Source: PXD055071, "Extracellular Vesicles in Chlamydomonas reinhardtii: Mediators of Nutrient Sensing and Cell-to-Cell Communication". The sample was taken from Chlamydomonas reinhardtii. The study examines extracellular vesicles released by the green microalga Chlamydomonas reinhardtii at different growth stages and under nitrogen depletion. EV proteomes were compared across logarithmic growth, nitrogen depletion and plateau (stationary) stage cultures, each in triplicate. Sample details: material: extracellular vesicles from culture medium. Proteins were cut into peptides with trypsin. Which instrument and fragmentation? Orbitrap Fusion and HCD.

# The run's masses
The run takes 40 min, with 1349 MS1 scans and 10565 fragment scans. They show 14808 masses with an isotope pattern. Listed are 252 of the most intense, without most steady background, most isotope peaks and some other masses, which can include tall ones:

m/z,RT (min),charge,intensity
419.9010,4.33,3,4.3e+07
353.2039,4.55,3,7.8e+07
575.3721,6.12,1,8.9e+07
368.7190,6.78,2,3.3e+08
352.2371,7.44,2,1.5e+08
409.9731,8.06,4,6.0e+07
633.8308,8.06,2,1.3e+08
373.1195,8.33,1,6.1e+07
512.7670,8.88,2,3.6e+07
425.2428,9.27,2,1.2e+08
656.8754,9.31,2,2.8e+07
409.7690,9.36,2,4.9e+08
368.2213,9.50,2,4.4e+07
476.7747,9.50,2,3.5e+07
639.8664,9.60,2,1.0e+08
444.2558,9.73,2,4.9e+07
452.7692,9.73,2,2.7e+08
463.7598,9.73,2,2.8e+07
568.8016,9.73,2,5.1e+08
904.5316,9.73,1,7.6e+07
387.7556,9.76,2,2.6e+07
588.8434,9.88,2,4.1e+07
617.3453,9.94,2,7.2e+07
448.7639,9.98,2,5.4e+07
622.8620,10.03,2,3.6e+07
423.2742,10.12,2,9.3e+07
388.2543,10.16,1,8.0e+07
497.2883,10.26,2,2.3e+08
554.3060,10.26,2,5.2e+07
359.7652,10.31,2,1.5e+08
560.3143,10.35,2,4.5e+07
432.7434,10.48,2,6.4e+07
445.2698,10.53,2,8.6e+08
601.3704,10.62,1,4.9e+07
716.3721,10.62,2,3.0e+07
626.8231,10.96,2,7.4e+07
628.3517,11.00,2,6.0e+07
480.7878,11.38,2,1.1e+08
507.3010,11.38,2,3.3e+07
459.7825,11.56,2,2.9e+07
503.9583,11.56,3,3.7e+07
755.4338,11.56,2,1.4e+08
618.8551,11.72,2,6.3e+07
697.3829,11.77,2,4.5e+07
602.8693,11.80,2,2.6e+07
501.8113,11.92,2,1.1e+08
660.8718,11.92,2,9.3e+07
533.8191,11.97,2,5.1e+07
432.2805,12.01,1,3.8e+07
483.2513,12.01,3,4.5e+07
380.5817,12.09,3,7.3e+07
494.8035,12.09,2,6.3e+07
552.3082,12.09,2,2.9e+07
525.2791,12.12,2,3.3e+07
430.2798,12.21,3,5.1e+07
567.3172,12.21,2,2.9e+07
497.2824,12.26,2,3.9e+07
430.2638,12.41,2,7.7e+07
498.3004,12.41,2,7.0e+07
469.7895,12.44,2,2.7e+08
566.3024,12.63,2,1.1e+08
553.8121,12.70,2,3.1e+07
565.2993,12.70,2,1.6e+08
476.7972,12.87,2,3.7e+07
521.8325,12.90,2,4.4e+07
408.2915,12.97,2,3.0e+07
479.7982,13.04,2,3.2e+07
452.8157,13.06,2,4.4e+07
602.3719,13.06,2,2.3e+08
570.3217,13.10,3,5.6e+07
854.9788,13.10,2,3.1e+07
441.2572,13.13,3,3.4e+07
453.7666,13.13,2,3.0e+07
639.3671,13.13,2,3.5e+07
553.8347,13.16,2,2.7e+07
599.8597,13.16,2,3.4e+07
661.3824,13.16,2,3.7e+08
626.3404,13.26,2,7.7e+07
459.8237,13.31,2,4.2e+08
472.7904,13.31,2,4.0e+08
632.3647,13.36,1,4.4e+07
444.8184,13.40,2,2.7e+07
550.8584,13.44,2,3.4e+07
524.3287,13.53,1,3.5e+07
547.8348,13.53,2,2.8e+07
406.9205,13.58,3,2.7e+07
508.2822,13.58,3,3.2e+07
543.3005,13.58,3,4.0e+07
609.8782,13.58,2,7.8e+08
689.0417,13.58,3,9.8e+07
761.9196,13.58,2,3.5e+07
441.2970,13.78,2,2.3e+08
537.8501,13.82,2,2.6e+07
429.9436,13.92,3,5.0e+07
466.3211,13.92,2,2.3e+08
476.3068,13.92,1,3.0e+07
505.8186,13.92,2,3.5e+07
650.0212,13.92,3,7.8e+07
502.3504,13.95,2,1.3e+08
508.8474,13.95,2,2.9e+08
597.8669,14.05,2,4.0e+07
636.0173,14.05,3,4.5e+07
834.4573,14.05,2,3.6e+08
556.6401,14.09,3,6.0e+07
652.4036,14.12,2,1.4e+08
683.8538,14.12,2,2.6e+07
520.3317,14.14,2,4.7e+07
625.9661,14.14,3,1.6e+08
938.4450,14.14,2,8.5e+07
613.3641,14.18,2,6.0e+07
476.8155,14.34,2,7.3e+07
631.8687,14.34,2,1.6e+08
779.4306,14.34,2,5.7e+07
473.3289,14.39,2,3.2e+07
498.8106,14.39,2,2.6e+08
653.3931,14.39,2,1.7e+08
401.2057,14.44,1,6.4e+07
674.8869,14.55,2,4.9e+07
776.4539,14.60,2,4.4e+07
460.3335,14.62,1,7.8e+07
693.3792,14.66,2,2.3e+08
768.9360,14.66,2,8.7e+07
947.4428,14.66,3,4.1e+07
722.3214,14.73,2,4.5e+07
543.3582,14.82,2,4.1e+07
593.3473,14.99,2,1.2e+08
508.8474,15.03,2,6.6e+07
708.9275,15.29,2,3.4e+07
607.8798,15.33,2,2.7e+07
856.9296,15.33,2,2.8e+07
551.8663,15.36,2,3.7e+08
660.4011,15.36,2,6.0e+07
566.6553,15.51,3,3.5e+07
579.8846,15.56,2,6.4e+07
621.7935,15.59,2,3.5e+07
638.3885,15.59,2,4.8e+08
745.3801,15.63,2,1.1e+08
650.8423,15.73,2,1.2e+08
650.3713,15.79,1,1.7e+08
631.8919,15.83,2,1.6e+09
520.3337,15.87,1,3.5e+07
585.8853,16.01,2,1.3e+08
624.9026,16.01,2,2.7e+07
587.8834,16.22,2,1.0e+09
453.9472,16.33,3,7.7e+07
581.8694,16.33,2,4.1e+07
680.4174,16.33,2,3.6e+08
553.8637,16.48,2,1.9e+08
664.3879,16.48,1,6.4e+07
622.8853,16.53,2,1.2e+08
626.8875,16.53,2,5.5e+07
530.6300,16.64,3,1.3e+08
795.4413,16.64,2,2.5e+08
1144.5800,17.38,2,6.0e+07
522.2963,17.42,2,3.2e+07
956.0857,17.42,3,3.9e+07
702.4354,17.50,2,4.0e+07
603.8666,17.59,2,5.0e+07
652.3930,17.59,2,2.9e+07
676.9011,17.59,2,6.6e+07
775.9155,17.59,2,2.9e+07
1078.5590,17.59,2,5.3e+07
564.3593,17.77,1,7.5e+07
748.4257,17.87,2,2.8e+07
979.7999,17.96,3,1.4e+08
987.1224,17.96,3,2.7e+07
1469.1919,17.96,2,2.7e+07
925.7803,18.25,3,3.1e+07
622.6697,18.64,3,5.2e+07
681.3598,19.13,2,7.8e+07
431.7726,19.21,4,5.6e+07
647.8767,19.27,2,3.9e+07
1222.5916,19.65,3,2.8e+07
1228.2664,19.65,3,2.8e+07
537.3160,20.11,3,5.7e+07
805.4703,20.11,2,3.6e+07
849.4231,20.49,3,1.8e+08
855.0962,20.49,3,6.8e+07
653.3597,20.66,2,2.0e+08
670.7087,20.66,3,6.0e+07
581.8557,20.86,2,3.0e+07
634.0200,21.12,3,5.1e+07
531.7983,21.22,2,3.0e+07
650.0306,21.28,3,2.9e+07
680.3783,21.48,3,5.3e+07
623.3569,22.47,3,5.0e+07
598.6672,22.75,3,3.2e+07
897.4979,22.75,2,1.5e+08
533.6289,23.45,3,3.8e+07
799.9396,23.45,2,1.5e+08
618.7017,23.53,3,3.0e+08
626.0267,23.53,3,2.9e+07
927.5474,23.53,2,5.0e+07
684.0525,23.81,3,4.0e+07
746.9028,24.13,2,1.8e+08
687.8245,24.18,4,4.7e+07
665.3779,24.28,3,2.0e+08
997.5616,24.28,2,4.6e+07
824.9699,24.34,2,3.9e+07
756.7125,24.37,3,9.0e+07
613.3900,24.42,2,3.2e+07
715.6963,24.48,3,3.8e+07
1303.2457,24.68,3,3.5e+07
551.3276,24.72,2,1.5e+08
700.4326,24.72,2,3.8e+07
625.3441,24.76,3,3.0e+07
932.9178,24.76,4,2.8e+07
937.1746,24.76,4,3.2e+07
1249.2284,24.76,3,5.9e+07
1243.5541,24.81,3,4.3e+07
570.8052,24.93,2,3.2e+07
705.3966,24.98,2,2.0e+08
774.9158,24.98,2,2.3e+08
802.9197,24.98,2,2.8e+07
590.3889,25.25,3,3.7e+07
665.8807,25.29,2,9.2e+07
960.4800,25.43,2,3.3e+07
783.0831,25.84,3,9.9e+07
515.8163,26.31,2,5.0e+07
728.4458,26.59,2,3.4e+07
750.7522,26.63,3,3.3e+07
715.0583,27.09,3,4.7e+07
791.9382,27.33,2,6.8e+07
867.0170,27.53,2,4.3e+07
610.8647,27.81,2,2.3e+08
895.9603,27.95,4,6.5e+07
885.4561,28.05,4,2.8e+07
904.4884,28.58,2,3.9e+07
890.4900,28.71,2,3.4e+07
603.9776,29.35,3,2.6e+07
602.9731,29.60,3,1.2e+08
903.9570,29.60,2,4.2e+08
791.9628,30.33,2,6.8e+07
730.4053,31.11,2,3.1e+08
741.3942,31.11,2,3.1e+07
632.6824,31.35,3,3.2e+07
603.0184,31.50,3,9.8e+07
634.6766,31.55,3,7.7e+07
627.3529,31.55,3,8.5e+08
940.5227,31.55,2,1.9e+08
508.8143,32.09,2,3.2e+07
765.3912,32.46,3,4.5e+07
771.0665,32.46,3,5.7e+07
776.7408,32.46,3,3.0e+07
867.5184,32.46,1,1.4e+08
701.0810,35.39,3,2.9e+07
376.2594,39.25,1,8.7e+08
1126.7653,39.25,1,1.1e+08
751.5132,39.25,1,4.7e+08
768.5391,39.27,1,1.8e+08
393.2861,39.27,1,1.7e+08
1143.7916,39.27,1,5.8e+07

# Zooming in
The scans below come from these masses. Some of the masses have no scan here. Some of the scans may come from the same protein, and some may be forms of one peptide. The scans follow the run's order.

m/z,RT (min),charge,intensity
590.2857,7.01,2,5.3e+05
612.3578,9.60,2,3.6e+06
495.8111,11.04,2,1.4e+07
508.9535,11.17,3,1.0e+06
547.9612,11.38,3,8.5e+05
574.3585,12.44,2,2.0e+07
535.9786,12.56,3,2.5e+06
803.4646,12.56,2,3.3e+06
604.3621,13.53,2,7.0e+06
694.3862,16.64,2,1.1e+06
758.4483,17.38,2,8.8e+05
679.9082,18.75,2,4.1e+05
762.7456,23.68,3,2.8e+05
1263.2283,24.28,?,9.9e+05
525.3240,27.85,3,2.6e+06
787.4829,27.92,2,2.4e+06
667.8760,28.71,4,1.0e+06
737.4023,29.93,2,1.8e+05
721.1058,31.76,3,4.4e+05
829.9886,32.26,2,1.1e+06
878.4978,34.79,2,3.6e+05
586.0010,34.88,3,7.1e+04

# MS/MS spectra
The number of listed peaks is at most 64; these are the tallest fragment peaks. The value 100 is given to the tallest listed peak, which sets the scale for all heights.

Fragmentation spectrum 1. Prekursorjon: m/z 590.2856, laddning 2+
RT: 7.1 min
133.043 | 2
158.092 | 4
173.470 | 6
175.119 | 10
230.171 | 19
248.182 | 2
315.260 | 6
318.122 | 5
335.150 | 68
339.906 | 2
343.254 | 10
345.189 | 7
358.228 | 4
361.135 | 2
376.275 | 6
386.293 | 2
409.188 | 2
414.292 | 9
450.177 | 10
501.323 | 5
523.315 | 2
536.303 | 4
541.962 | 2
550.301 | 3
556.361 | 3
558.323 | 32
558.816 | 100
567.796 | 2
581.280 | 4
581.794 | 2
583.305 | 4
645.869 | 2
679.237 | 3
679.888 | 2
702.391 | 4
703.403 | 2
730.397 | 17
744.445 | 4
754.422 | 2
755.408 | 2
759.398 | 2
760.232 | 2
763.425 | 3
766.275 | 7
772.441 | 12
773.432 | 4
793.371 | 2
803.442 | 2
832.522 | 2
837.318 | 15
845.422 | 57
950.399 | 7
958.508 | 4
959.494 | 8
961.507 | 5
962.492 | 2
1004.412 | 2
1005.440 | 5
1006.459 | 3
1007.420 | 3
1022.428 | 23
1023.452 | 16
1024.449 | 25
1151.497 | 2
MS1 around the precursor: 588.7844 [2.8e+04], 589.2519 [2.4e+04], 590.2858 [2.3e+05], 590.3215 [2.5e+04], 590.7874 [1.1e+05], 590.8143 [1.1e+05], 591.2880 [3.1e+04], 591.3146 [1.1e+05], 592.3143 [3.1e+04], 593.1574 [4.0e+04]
Matched peaks: 175.119 [y1], 335.150 [y2], 450.177 [y3], 766.275 [y7], 837.318 [y8], 343.254 [b1], 414.292 [b2], 501.323 [b3], 730.397 [b6], 845.422 [b7], 158.092 [y1-17], 318.122 [y2-17], 315.260 [a1], 386.293 [a2], 581.280 [parent-18^2], 133.043 [immonium C(cam)], 230.171 [tag ion]
Top candidate: [TMT6plex]-LASGGDDC[Carbamidomethyl]R - 99%

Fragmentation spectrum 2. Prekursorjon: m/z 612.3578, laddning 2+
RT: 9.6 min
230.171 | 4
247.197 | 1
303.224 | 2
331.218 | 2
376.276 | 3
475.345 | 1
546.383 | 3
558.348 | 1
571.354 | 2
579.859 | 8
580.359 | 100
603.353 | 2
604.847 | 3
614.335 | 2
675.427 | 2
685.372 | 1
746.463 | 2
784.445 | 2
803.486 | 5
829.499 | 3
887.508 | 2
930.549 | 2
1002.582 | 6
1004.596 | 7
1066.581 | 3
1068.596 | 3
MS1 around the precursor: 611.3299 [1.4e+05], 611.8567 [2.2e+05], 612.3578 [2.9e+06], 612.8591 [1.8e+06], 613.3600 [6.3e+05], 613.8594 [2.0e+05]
Matched peaks: 376.276 [y1], 475.345 [y2], 546.383 [y3], 675.427 [y4], 746.463 [y5], 331.218 [b1], 829.499 [y6-64], 614.335 [b4-64], 685.372 [b5-64], 784.445 [b6-64], 303.224 [a1], 580.359 [parent-64^2], 603.353 [parent-18^2], 230.171 [tag ion]
Top candidate: [TMT6plex]-TM[Oxidation]AEAVK[TMT6plex] - 90%

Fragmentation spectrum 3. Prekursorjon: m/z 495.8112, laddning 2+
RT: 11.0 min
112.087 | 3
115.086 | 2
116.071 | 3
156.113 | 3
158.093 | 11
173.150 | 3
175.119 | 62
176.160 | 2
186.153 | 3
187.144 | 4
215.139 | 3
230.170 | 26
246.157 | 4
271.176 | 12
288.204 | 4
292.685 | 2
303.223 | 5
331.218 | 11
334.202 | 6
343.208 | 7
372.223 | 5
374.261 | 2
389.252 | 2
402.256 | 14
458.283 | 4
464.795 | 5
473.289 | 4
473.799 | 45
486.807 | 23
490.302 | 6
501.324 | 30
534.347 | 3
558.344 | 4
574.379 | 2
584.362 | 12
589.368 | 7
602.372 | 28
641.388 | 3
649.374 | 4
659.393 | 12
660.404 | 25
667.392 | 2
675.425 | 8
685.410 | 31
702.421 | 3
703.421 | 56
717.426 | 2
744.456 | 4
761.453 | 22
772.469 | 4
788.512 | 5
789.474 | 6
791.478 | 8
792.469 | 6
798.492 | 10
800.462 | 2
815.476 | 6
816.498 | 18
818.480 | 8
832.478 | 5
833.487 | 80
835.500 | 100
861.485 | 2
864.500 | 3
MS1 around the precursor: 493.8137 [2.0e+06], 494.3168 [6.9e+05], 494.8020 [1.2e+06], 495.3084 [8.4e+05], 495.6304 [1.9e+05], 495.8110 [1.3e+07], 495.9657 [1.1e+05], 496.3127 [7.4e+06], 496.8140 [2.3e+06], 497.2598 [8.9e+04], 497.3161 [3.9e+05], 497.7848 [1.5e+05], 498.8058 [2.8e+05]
Matched peaks: 175.119 [y1], 288.204 [y2], 389.252 [y3], 490.302 [y4], 589.368 [y5], 660.404 [y6], 331.218 [b1], 402.256 [b2], 501.324 [b3], 602.372 [b4], 703.421 [b5], 816.498 [b6], 158.093 [y1-17], 271.176 [y2-17], 372.223 [y3-17], 584.362 [b4-18], 685.410 [b5-18], 798.492 [b6-18], 303.223 [a1], 374.261 [a2], 574.379 [a4], 675.425 [a5], 788.512 [a6], 486.807 [parent-18^2], 187.144 [internal TL-28], 215.139 [internal TL], 112.087 [immonium R-17], 230.170 [tag ion]
Top candidate: [TMT6plex]-TAVTTLR - 99%

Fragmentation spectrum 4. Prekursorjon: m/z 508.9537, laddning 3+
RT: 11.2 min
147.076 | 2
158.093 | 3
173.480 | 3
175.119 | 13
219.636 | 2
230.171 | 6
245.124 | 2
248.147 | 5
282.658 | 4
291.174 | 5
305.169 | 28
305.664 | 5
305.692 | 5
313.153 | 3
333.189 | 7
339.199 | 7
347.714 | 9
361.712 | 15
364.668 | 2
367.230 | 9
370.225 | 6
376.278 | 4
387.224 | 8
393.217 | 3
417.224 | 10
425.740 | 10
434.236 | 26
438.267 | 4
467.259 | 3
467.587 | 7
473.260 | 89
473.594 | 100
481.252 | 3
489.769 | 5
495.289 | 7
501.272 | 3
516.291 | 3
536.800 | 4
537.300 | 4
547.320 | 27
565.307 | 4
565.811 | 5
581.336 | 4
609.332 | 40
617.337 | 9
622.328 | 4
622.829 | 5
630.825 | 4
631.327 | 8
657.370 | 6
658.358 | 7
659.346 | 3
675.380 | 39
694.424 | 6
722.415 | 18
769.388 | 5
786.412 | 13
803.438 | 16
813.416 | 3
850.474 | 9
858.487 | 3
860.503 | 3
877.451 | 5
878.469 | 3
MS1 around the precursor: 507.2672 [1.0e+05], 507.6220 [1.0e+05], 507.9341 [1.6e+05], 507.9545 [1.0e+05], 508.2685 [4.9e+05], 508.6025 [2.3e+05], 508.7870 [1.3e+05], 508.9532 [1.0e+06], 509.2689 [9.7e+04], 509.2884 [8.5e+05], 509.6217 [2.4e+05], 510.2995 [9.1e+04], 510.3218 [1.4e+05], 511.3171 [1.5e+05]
Matched peaks: 175.119 [y1], 333.189 [y3], 434.236 [y4], 547.320 [y5], 675.380 [y6], 803.438 [y7], 367.230 [b1], 438.267 [b2], 219.636 [b2^2], 495.289 [b3], 248.147 [b3^2], 609.332 [b4], 305.169 [b4^2], 722.415 [b5], 361.712 [b5^2], 850.474 [b6], 425.740 [b6^2], 489.769 [b7^2], 158.093 [y1-17], 245.124 [y2-17], 657.370 [y6-18], 658.358 [y6-17], 786.412 [y7-17], 393.217 [y7-18^2], 417.224 [b6-17^2], 481.252 [b7-17^2], 581.336 [a4], 694.424 [a5], 230.171 [tag ion]
Top candidate: [TMT6plex]-HAGNLQQLTASR - 99%

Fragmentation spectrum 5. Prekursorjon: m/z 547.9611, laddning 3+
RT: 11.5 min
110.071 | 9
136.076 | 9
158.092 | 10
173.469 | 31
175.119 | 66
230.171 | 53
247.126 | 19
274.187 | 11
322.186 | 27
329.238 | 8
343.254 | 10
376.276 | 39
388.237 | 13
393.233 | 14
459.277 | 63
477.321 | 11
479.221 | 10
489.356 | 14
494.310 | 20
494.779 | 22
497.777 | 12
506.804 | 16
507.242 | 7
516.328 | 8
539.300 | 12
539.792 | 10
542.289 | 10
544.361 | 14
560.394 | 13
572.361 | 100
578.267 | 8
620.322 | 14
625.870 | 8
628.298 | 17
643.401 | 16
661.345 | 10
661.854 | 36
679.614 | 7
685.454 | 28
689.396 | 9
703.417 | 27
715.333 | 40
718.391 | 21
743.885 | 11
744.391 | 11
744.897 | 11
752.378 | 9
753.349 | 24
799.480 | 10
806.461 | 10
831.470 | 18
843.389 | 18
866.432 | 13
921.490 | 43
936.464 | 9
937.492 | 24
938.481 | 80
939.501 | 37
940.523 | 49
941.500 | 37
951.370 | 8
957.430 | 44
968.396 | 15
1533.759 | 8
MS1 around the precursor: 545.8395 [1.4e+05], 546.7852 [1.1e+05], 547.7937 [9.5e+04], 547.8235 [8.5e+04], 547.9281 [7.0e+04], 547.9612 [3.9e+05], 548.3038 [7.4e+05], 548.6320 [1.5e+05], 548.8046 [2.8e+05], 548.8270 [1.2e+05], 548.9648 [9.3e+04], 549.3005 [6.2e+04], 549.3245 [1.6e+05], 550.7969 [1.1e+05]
Matched peaks: 175.119 [y1], 274.187 [y2], 628.298 [y4], 715.333 [y5], 843.389 [y6], 957.430 [y7], 479.221 [y7^2], 388.237 [b2], 459.277 [b3], 572.361 [b4], 799.480 [b6], 158.092 [y1-17], 542.289 [parent-17^3], 110.071 [immonium H], 230.171 [tag ion]
Top candidate: [TMT6plex]-SAALINQSC[Carbamidomethyl]H[Carbamidomethyl]VR - 90%

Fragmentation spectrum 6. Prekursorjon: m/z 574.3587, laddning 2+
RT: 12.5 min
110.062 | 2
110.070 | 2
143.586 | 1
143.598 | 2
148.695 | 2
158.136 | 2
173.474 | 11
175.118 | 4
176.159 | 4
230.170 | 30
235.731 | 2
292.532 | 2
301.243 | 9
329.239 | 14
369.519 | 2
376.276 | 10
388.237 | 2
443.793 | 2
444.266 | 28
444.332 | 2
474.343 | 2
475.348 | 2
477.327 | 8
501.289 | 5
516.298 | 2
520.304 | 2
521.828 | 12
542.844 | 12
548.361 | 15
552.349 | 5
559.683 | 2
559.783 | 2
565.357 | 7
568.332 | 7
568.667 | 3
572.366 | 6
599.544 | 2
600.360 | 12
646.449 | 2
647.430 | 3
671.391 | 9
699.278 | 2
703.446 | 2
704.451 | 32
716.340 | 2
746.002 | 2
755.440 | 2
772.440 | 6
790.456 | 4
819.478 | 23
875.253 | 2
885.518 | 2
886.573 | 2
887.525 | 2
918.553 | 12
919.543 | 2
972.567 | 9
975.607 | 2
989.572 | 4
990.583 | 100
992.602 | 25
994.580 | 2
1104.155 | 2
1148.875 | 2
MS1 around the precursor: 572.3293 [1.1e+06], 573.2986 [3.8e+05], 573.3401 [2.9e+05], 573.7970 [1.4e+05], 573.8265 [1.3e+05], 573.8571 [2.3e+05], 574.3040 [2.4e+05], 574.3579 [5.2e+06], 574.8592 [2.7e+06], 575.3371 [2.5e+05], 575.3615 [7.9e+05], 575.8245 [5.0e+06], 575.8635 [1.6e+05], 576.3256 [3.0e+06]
Matched peaks: 376.276 [y1], 477.327 [y2], 548.361 [y3], 647.430 [y4], 704.451 [y5], 819.478 [y6], 329.239 [b1], 444.266 [b2], 501.289 [b3], 600.360 [b4], 671.391 [b5], 772.440 [b6], 301.243 [a1], 565.357 [parent-18^2], 230.170 [tag ion]
Top candidate: [TMT6plex]-VDGVATK[TMT6plex] - 90%

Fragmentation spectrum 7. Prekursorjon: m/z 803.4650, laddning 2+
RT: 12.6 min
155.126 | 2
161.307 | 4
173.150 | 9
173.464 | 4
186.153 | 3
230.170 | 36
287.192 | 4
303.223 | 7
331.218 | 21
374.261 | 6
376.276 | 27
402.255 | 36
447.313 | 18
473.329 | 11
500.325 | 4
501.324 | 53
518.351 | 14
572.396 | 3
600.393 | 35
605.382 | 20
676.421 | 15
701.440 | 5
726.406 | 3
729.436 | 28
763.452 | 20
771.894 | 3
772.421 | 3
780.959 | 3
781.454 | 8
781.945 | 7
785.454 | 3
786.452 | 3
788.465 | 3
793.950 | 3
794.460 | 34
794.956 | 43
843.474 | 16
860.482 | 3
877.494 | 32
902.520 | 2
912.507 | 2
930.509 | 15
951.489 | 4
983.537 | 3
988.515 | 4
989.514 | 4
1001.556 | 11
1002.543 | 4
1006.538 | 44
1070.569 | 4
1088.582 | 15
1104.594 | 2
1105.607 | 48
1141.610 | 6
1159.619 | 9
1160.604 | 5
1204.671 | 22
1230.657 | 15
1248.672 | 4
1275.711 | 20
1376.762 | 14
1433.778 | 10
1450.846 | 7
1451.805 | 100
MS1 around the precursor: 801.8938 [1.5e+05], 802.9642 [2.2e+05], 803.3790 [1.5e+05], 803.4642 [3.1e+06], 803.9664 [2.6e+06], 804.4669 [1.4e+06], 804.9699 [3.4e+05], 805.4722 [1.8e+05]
Matched peaks: 376.276 [y1], 447.313 [y2], 518.351 [y3], 605.382 [y4], 676.421 [y5], 1006.538 [y8], 1105.607 [y9], 1275.711 [y11], 331.218 [b1], 501.324 [b3], 600.393 [b4], 930.509 [b7], 1001.556 [b8], 1088.582 [b9], 1159.619 [b10], 1230.657 [b11], 989.514 [y8-17], 912.507 [b7-18], 983.537 [b8-18], 1070.569 [b9-18], 1141.610 [b10-18], 303.223 [a1], 473.329 [a3], 572.396 [a4], 902.520 [a7], 794.460 [parent-18^2], 794.956 [parent-17^2], 230.170 [tag ion]
Top candidate: [TMT6plex]-TVAVN[Deamidated]SQASAAK[TMT6plex] - 55%; or [TMT6plex]-TVAVNSQ[Deamidated]AASAK[TMT6plex] - 5%; or [TMT6plex]-TAVVN[Deamidated]SQAASAK[TMT6plex] - 5%; or none of these - 35%

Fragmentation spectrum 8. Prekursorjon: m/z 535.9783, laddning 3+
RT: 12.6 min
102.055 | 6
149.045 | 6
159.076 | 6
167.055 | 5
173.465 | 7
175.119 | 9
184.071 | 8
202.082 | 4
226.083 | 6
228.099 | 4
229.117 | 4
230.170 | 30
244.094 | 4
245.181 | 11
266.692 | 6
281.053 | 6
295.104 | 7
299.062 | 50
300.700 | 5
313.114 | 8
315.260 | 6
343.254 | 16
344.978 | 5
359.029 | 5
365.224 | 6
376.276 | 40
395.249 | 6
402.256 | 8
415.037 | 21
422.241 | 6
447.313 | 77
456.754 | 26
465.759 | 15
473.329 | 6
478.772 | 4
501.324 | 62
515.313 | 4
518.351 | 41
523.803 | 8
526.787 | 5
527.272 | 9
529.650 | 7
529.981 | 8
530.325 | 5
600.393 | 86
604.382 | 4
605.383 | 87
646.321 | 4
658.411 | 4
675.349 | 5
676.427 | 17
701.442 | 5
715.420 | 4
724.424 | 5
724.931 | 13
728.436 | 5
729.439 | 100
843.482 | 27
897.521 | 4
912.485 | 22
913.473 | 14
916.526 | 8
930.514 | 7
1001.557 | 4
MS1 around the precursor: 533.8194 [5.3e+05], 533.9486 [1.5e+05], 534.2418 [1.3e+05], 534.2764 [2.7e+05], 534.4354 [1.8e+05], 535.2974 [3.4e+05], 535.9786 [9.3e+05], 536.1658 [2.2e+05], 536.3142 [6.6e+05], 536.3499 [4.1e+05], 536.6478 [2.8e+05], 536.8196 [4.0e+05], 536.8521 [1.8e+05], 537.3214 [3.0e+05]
Matched peaks: 376.276 [y1], 447.313 [y2], 605.383 [y4], 676.427 [y5], 501.324 [b3], 600.393 [b4], 715.420 [b5], 930.514 [b7], 1001.557 [b8], 658.411 [y5-18], 473.329 [a3], 529.981 [parent-18^3], 159.076 [internal AS], 230.170 [tag ion]
Top candidate: [TMT6plex]-TVAVN[Deamidated]SQAASAK[TMT6plex] - 90%

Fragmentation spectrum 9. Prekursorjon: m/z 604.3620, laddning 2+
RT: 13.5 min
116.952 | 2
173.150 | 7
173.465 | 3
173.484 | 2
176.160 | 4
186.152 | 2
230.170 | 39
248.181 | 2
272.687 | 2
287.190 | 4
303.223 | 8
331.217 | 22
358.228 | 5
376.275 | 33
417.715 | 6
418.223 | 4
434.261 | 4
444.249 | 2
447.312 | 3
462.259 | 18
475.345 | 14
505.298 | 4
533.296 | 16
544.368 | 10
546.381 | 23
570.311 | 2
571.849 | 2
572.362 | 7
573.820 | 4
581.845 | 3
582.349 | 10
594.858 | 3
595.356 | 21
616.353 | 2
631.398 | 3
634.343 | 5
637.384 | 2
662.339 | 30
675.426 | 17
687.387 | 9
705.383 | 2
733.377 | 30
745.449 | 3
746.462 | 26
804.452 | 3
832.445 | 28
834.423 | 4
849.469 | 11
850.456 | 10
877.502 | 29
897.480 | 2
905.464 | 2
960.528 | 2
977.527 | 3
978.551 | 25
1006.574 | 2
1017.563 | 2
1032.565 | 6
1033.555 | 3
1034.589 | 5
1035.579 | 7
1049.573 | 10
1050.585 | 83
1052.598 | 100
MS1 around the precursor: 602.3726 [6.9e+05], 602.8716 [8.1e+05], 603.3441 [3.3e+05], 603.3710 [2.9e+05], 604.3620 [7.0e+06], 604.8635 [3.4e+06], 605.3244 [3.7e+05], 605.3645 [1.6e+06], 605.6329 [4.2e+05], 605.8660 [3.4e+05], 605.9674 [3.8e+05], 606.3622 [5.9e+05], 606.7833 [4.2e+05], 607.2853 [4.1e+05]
Against scan 2, this peptide measures about 15.99 Da lighter. The peaks in common include scan 2's b1, y1, y2, y3, y4 and y5.
Matched peaks: 376.275 [y1], 475.345 [y2], 546.381 [y3], 675.426 [y4], 746.462 [y5], 877.502 [y6], 331.217 [b1], 462.259 [b2], 533.296 [b3], 662.339 [b4], 733.377 [b5], 832.445 [b6], 444.249 [b2-18], 303.223 [a1], 434.261 [a2], 505.298 [a3], 634.343 [a4], 705.383 [a5], 804.452 [a6], 595.356 [parent-18^2], 230.170 [tag ion]
Top candidate: [TMT6plex]-TMAEAVK[TMT6plex] - 99%

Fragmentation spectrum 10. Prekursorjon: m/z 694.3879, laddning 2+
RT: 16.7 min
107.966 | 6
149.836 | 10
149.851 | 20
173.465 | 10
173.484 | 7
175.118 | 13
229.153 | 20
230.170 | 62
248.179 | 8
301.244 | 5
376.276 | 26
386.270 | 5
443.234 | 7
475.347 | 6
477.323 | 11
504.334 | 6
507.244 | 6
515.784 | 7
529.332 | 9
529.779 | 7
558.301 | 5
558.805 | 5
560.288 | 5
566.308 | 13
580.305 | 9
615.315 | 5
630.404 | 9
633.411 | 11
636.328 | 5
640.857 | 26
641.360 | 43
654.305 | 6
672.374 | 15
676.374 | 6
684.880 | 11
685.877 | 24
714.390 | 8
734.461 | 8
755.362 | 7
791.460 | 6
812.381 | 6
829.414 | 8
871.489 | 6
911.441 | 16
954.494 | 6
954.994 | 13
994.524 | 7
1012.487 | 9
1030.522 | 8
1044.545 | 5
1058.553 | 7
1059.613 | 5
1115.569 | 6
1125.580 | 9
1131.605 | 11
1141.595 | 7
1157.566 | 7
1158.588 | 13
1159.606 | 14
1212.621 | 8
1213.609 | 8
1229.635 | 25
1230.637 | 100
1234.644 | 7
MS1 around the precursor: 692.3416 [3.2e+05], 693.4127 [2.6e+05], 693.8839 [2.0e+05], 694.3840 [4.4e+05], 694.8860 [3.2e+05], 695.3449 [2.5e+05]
Matched peaks: 376.276 [y1], 477.323 [y2], 633.411 [y4], 734.461 [y5], 1044.545 [y7], 507.244 [b2], 654.305 [b3], 755.362 [b4], 812.381 [b5], 911.441 [b6], 1012.487 [b7], 685.877 [parent-17^2], 230.170 [tag ion]
Top candidate: [TMT6plex]-NM[Dioxidation]FTGVTK[TMT6plex] - 90%

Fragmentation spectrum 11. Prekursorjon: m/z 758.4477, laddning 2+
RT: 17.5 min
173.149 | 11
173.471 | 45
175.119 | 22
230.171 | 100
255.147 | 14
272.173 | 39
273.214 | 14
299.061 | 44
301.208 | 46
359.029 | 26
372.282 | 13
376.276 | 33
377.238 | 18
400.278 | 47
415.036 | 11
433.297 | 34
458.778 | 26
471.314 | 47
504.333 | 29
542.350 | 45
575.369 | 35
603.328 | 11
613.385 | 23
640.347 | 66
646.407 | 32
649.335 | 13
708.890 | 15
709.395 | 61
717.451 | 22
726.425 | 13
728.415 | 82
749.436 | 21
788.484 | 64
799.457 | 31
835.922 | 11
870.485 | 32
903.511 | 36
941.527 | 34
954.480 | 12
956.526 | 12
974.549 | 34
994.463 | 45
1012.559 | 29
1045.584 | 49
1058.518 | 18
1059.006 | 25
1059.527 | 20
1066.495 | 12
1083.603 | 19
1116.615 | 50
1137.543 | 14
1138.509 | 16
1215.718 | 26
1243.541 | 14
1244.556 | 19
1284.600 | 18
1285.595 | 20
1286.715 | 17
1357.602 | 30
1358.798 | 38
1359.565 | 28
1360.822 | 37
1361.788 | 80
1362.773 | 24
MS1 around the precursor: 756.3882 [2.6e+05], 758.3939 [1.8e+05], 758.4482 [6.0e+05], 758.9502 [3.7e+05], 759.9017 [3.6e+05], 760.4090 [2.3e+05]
Matched peaks: 376.276 [y1], 433.297 [y2], 504.333 [y3], 575.369 [y4], 646.407 [y5], 717.451 [y6], 788.484 [y7], 903.511 [y8], 974.549 [y9], 1045.584 [y10], 1116.615 [y11], 301.208 [b1], 400.278 [b2], 471.314 [b3], 542.350 [b4], 613.385 [b5], 728.415 [b6], 799.457 [b7], 870.485 [b8], 941.527 [b9], 1012.559 [b10], 1083.603 [b11], 956.526 [y9-18], 273.214 [a1], 372.282 [a2], 749.436 [parent-18^2], 230.171 [tag ion]
Top candidate: [TMT6plex]-AVAAADAAAAAGK[TMT6plex] - 99%

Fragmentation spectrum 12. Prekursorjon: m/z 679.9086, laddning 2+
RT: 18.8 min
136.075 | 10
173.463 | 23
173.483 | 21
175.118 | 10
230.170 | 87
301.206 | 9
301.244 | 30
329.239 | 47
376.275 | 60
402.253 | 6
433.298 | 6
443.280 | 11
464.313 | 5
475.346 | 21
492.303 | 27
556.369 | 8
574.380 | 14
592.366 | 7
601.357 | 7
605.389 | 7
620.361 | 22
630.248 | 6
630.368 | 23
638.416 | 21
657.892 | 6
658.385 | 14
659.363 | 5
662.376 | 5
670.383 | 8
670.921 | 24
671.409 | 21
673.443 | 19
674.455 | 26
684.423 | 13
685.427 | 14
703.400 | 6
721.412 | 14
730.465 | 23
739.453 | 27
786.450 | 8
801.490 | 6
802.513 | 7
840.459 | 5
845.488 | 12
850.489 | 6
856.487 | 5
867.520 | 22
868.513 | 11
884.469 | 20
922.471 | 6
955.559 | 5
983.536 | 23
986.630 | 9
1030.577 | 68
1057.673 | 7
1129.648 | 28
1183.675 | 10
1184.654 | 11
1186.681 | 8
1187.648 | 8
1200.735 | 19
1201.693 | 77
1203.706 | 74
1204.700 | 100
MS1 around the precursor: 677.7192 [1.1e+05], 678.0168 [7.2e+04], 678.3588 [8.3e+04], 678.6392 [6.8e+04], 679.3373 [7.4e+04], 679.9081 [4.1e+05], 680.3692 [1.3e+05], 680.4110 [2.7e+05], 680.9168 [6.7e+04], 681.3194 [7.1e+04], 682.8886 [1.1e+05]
Matched peaks: 376.275 [y1], 475.346 [y2], 638.416 [y3], 739.453 [y4], 867.520 [y5], 1030.577 [y6], 329.239 [b1], 492.303 [b2], 620.361 [b3], 721.412 [b4], 884.469 [b5], 983.536 [b6], 850.489 [y5-17], 703.400 [b4-18], 301.244 [a1], 464.313 [a2], 592.366 [a3], 136.075 [immonium Y], 230.170 [tag ion]
Top candidate: [TMT6plex]-VYQTYVK[TMT6plex] - 95%

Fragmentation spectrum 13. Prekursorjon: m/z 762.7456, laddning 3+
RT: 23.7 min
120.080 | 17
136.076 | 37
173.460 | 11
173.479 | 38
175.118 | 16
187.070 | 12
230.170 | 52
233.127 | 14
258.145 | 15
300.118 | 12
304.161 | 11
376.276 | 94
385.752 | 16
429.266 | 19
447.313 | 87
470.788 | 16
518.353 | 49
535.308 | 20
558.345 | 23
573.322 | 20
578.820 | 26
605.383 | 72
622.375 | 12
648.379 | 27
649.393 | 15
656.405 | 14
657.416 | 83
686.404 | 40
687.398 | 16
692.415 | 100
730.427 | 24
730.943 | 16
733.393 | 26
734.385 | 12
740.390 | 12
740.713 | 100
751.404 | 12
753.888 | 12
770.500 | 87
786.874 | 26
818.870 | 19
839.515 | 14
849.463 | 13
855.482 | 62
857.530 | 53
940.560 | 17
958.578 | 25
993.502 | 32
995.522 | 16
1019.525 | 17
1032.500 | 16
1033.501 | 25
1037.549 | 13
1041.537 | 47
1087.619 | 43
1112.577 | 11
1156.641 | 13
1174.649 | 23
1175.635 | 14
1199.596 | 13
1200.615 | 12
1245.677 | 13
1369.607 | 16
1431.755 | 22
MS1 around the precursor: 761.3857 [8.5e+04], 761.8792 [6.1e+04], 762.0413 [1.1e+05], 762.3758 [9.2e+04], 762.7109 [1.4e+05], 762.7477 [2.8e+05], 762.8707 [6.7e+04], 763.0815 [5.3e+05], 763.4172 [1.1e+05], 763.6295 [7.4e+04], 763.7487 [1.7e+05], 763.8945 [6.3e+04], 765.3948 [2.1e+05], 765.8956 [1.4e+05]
Matched peaks: 376.276 [y1], 447.313 [y2], 518.353 [y3], 605.383 [y4], 692.415 [y5], 855.482 [y6], 1041.537 [y8], 1112.577 [y9], 558.345 [b4], 657.416 [b5], 770.500 [b6], 857.530 [b7], 958.578 [b8], 1087.619 [b9], 1174.649 [b10], 1245.677 [b11], 1431.755 [b13], 839.515 [b7-18], 940.560 [b8-18], 1156.641 [b10-18], 187.070 [internal GE], 258.145 [internal GTV], 136.076 [immonium Y], 230.170 [tag ion]
Top candidate: [TMT6plex]-LGGTVLSTESAGEYSSAAK[TMT6plex] - 99%

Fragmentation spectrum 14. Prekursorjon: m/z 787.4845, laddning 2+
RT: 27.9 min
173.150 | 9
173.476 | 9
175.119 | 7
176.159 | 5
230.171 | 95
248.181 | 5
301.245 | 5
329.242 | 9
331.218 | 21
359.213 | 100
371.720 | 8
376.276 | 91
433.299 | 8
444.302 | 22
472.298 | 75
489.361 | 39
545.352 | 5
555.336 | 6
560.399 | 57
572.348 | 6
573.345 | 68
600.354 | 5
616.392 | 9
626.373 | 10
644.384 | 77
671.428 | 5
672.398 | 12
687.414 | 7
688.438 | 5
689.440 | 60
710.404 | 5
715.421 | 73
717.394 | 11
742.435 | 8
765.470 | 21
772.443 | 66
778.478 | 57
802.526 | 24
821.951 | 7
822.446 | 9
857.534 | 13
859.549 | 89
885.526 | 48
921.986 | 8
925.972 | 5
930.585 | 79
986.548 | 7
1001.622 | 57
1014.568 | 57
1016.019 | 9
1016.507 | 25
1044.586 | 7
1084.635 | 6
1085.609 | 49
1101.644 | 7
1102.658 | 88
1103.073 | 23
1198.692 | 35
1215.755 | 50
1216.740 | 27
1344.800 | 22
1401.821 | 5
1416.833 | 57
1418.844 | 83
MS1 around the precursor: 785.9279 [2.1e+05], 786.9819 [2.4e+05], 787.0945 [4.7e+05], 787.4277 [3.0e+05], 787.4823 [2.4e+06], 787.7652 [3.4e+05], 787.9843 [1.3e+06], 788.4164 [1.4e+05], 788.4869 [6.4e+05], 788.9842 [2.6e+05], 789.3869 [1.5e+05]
Matched peaks: 376.276 [y1], 489.361 [y2], 560.399 [y3], 689.440 [y4], 802.526 [y5], 859.549 [y6], 930.585 [y7], 1001.622 [y8], 1215.755 [y10], 359.213 [b1], 472.298 [b2], 573.345 [b3], 644.384 [b4], 715.421 [b5], 772.443 [b6], 885.526 [b7], 1014.568 [b8], 1085.609 [b9], 1198.692 [b10], 671.428 [y4-18], 555.336 [b3-18], 626.373 [b4-18], 331.218 [a1], 444.302 [a2], 545.352 [a3], 616.392 [a4], 857.534 [a7], 778.478 [parent-18^2], 230.171 [tag ion]
Top candidate: [TMT6plex]-EITAAGIEALK[TMT6plex] - 99%

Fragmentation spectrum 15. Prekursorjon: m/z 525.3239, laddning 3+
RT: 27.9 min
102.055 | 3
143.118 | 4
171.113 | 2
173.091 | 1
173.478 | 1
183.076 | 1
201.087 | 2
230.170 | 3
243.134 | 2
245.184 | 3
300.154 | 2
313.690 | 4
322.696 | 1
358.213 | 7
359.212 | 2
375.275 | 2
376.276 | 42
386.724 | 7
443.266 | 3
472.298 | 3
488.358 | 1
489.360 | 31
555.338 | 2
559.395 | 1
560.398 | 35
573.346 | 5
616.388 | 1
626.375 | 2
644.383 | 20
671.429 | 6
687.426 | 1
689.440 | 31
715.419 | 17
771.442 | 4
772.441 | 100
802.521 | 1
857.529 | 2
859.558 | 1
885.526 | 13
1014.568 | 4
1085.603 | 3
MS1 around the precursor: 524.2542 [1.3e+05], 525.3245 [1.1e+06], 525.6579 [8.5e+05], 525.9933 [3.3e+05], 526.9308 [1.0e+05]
The same neutral mass as scan 14, in a different charge state and at about the same time. Shared peaks include that scan's b7, b8, b9, y1, y2, y3, y4 and y5.
Matched peaks: 376.276 [y1], 489.360 [y2], 245.184 [y2^2], 560.398 [y3], 689.440 [y4], 802.521 [y5], 359.212 [b1], 472.298 [b2], 573.346 [b3], 644.383 [b4], 715.419 [b5], 772.441 [b6], 885.526 [b7], 1014.568 [b8], 1085.603 [b9], 671.429 [y4-18], 555.338 [b3-18], 626.375 [b4-18], 616.388 [a4], 687.426 [a5], 857.529 [a7], 143.118 [internal GI-28], 171.113 [internal GI], 173.091 [internal TA], 183.076 [internal EA-18], 201.087 [internal EA], 243.134 [internal IE], 300.154 [internal GIE], 102.055 [immonium E], 230.170 [tag ion]
Top candidate: [TMT6plex]-EITAAGIEALK[TMT6plex] - 99%

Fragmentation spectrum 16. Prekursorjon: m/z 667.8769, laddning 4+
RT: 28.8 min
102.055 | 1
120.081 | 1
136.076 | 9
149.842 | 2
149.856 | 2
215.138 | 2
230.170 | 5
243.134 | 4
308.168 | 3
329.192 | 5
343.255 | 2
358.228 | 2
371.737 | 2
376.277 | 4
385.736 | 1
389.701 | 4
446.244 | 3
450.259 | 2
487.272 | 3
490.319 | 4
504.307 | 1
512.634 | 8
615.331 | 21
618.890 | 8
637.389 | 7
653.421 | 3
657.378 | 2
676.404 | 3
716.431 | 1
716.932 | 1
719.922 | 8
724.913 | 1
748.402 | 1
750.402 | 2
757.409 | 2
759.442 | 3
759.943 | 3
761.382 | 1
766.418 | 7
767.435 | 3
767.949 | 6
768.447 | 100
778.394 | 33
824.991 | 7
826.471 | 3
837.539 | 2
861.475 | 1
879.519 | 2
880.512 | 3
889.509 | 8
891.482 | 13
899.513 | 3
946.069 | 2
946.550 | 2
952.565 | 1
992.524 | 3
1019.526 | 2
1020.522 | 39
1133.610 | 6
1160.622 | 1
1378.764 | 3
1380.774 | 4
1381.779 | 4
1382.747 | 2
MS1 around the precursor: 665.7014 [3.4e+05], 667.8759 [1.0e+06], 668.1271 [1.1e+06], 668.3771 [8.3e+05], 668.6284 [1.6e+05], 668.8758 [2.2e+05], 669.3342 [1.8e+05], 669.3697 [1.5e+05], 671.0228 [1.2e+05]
Matched peaks: 376.277 [y1], 490.319 [y2], 637.389 [y3], 879.519 [y5], 618.890 [y6^2], 676.404 [y7^2], 719.922 [y8^2], 768.447 [y9^2], 512.634 [y9^3], 824.991 [y10^2], 889.509 [y11^2], 358.228 [b1], 487.272 [b2], 615.331 [b3], 778.394 [b4], 891.482 [b5], 1020.522 [b6], 1133.610 [b7], 759.442 [y9-18^2], 880.512 [y11-18^2], 750.402 [a4], 992.524 [a6], 215.138 [internal LE-28], 243.134 [internal LE], 657.378 [internal PSDK[TMT6plex]], 102.055 [immonium E], 120.081 [immonium F], 136.076 [immonium Y], 230.170 [tag ion], 759.943 [y9-18^2 isotope]
Top candidate: [TMT6plex]-QEQYLEIPSDK[TMT6plex]IEFNK[TMT6plex] - 99%

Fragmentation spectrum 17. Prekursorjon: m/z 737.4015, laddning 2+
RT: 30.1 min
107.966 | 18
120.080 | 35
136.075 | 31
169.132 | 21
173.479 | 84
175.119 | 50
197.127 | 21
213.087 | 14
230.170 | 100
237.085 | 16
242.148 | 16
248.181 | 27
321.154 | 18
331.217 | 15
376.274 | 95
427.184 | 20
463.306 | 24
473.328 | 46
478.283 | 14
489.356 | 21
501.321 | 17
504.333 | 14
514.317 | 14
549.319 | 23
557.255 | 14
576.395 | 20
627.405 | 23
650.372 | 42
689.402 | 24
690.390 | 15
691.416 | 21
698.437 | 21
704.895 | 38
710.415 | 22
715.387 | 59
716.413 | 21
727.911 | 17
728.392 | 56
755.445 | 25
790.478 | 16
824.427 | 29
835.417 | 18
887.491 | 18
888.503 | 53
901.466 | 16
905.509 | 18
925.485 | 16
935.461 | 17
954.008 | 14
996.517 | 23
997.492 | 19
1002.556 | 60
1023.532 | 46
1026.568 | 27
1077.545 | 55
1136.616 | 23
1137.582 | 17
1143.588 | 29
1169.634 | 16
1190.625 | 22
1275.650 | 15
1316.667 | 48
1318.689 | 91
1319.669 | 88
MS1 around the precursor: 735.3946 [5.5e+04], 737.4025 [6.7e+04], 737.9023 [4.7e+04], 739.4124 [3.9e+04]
Matched peaks: 175.119 [y1], 824.427 [y6], 925.485 [y7], 996.517 [y8], 1143.588 [y9], 331.217 [b1], 478.283 [b2], 549.319 [b3], 650.372 [b4], 1023.532 [b7], 1136.616 [b8], 321.154 [y2-17], 728.392 [parent-18^2], 120.080 [immonium F], 136.075 [immonium Y], 230.170 [tag ion]
Top candidate: [TMT6plex]-TFATPFEIYR - 99%

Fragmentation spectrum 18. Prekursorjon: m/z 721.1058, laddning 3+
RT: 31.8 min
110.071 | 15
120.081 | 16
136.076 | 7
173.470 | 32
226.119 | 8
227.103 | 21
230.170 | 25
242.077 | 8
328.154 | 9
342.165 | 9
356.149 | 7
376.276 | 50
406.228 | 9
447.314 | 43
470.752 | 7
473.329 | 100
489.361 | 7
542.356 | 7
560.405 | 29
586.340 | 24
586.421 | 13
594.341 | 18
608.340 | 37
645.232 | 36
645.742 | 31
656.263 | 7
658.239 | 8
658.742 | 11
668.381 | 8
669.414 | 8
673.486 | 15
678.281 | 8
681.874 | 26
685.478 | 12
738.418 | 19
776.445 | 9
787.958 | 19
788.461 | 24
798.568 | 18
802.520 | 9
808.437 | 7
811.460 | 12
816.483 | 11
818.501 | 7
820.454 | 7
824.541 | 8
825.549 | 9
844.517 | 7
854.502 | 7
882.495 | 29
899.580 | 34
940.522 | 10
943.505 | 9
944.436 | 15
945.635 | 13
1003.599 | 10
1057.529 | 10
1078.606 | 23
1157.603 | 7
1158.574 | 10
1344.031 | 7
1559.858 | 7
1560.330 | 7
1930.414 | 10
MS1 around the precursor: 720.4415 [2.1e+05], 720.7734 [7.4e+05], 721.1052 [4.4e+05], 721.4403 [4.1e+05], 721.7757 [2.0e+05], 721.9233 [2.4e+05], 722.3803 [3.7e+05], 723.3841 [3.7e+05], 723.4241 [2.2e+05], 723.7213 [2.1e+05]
Matched peaks: 376.276 [y1], 473.329 [y2], 586.421 [y3], 685.478 [y4], 798.568 [y5], 945.635 [y6], 586.340 [b3], 811.460 [b5], 882.495 [b6], 1078.606 [b8], 608.340 [b9^2], 681.874 [b10^2], 738.418 [b11^2], 787.958 [b12^2], 854.502 [a6], 226.119 [internal QP], 594.341 [internal PVHFL], 110.071 [immonium H], 120.081 [immonium F], 230.170 [tag ion], 788.461 [b12^2 isotope]
Top candidate: [TMT6plex]-DIQPQAPVHFLVIPK[TMT6plex] picked at isotope +1 - 99%

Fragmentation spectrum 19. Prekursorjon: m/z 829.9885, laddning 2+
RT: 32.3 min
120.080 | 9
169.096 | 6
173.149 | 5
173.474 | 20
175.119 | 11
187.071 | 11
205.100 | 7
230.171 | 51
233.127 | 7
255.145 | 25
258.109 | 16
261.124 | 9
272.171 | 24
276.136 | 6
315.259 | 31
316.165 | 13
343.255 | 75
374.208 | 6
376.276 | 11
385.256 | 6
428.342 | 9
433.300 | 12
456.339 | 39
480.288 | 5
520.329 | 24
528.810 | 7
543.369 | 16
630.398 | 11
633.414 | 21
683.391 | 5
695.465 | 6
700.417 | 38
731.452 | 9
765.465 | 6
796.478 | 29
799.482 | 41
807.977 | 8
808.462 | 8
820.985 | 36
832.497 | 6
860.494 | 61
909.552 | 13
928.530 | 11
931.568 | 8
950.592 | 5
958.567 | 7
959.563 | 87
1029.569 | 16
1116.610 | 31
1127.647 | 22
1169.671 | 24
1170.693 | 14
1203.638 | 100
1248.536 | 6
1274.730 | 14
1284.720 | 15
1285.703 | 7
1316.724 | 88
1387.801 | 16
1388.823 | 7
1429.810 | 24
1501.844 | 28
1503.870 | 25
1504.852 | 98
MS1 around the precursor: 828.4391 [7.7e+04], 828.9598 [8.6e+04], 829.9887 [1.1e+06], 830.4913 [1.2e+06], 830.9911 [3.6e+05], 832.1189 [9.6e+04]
Matched peaks: 175.119 [y1], 272.171 [y2], 385.256 [y3], 700.417 [y6], 799.482 [y7], 928.530 [y8], 1029.569 [y9], 1116.610 [y10], 1203.638 [y11], 1316.724 [y12], 343.255 [b1], 456.339 [b2], 543.369 [b3], 630.398 [b4], 731.452 [b5], 860.494 [b6], 959.563 [b7], 1127.647 [b9], 1274.730 [b10], 1387.801 [b11], 255.145 [y2-17], 683.391 [y6-17], 315.259 [a1], 428.342 [a2], 832.497 [a6], 931.568 [a7], 820.985 [parent-18^2], 169.096 [internal PA], 316.165 [internal PAF], 120.080 [immonium F], 230.171 [tag ion]
Top candidate: [TMT6plex]-LISSTEVPAFIPR - 99%

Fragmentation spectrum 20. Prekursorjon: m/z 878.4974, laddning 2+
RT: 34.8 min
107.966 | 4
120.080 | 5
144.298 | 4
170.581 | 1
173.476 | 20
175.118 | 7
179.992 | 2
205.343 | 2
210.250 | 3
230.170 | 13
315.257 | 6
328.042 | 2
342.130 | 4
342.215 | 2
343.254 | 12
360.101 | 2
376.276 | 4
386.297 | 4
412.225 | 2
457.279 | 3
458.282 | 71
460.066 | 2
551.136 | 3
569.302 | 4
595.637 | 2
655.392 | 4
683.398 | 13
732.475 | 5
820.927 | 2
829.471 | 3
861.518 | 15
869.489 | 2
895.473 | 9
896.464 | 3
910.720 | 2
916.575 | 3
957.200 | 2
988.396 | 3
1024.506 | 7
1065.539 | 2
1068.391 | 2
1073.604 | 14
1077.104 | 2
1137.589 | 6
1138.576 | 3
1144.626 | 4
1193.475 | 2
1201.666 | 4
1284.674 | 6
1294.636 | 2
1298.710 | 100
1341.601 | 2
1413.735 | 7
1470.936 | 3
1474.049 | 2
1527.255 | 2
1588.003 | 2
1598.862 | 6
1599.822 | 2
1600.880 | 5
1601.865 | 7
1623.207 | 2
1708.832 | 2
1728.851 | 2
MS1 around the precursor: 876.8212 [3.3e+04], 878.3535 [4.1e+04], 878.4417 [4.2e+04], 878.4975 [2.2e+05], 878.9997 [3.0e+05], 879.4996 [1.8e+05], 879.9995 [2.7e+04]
Matched peaks: 175.118 [y1], 732.475 [y6], 861.518 [y7], 1073.604 [y9], 1144.626 [y10], 1201.666 [y11], 1298.710 [y12], 1413.735 [y13], 343.254 [b1], 458.282 [b2], 683.398 [b5], 895.473 [b7], 1024.506 [b8], 1137.589 [b9], 1284.674 [b10], 342.215 [y3-17], 315.257 [a1], 869.489 [parent-18^2], 342.130 [internal PDE], 120.080 [immonium F], 230.170 [tag ion]
Top candidate: [TMT6plex]-LDPGAPDELFILAR - 99%

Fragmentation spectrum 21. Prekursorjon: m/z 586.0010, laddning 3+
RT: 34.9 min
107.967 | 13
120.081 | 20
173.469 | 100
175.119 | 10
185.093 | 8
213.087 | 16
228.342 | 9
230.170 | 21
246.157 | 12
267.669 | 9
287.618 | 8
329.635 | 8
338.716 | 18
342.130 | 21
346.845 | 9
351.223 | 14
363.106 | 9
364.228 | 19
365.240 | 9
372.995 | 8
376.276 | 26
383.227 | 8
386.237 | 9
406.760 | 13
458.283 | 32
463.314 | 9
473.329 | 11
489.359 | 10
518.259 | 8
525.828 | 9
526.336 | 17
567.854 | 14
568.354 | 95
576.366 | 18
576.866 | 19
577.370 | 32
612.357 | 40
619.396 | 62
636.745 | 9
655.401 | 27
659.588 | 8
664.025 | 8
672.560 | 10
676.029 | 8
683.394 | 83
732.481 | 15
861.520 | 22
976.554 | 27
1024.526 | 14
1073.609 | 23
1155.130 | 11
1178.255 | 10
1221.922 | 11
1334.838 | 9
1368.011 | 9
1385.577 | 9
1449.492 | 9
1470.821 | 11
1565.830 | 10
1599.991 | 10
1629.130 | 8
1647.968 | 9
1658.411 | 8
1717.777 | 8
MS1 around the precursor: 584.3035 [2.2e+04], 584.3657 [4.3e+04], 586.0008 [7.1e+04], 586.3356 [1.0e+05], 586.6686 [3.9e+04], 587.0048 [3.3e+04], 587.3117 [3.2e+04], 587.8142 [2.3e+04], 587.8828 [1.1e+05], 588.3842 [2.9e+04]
The same neutral mass as scan 20, at another charge and at about the same time. Shared peaks include scan 20's b2, b5, b8, y1, y6, y7 and y9.
Matched peaks: 175.119 [y1], 246.157 [y2], 619.396 [y5], 732.481 [y6], 861.520 [y7], 976.554 [y8], 1073.609 [y9], 458.283 [b2], 612.357 [b4], 683.394 [b5], 1024.526 [b8], 655.401 [a5], 342.130 [internal PDE], 120.081 [immonium F], 230.170 [tag ion]
Top candidate: [TMT6plex]-LDPGAPDELFILAR - 99%

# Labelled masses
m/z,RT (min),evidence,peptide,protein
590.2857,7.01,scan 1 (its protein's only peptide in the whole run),[TMT6plex]-LASGGDDC[Carbamidomethyl]R,NACHT domain-containing protein (A0A2K3CQG1) (rests on one peptide)
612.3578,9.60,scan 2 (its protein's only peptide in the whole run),[TMT6plex]-TM[Oxidation]AEAVK[TMT6plex],NAD(P)H dehydrogenase (quinone) (Q19VH5) (rests on one peptide)
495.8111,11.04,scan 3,[TMT6plex]-TAVTTLR,"phosphoglycerate mutase (2,3-diphosphoglycerate-independent) (A8HVU5)"
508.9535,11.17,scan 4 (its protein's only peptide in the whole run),[TMT6plex]-HAGNLQQLTASR,Saposin B-type domain-containing protein (A8J8E3) (rests on one peptide)
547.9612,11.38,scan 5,[TMT6plex]-SAALINQSC[Carbamidomethyl]H[Carbamidomethyl]VR,Large ribosomal subunit protein uL6 alpha-beta domain-containing protein (A8JDP4)
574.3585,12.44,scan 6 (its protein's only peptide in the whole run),[TMT6plex]-VDGVATK[TMT6plex],Uncharacterized protein (A8I0Y2) (rests on one peptide)
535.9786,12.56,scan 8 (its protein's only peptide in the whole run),[TMT6plex]-TVAVN[Deamidated]SQAASAK[TMT6plex],Apple domain-containing protein (A0A2K3D2L0) (rests on one peptide)
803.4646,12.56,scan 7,[TMT6plex]-TVAVN[Deamidated]SQASAAK[TMT6plex] (uncertain),-
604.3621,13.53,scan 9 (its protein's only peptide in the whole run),[TMT6plex]-TMAEAVK[TMT6plex],NAD(P)H dehydrogenase (quinone) (Q19VH5) (rests on one peptide)
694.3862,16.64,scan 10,[TMT6plex]-NM[Dioxidation]FTGVTK[TMT6plex],Large ribosomal subunit protein uL6 alpha-beta domain-containing protein (A8JDP4)
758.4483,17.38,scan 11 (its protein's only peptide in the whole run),[TMT6plex]-AVAAADAAAAAGK[TMT6plex],Alanine--tRNA ligase (A0A2K3E3Y9) (rests on one peptide)
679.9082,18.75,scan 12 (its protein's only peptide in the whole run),[TMT6plex]-VYQTYVK[TMT6plex],BZIP domain-containing protein (A0A2K3CSZ7) (rests on one peptide)
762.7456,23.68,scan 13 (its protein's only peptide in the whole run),[TMT6plex]-LGGTVLSTESAGEYSSAAK[TMT6plex],aspartate carbamoyltransferase (A0A2K3E0J4) (rests on one peptide)
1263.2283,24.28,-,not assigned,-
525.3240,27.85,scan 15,[TMT6plex]-EITAAGIEALK[TMT6plex],"phosphoglycerate mutase (2,3-diphosphoglycerate-independent) (A8HVU5)"
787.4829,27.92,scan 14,[TMT6plex]-EITAAGIEALK[TMT6plex],"phosphoglycerate mutase (2,3-diphosphoglycerate-independent) (A8HVU5)"
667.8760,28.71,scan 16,[TMT6plex]-QEQYLEIPSDK[TMT6plex]IEFNK[TMT6plex],"phosphoglycerate mutase (2,3-diphosphoglycerate-independent) (A8HVU5)"
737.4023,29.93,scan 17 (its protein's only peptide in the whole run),[TMT6plex]-TFATPFEIYR,anthranilate synthase (A0A2K3DRC8) (rests on one peptide)
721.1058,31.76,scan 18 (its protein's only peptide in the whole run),[TMT6plex]-DIQPQAPVHFLVIPK[TMT6plex] picked at isotope +1,Uncharacterized protein (A8HVN9) (rests on one peptide)
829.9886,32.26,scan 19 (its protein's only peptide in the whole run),[TMT6plex]-LISSTEVPAFIPR,Uncharacterized protein (A0A2K3E8A6) (rests on one peptide)
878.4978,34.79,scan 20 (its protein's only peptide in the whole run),[TMT6plex]-LDPGAPDELFILAR,Uncharacterized protein (A0A2K3DG74) (rests on one peptide)
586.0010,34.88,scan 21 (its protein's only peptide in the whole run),[TMT6plex]-LDPGAPDELFILAR,Uncharacterized protein (A0A2K3DG74) (rests on one peptide)

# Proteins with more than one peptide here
- Scans 3, 14, 15 and 16: 3 peptides of phosphoglycerate mutase (2,3-diphosphoglycerate-independent) (CHLRE_06g272050v5, A8HVU5). These scans cover residues 309-315, 452-467 and 475-485 of its 626 residues.
- Scans 5 and 10: 2 peptides of Large ribosomal subunit protein uL6 alpha-beta domain-containing protein (CHLRE_12g494050v5, A8JDP4). These scans cover residues 80-87 and 158-169 of its 191 residues.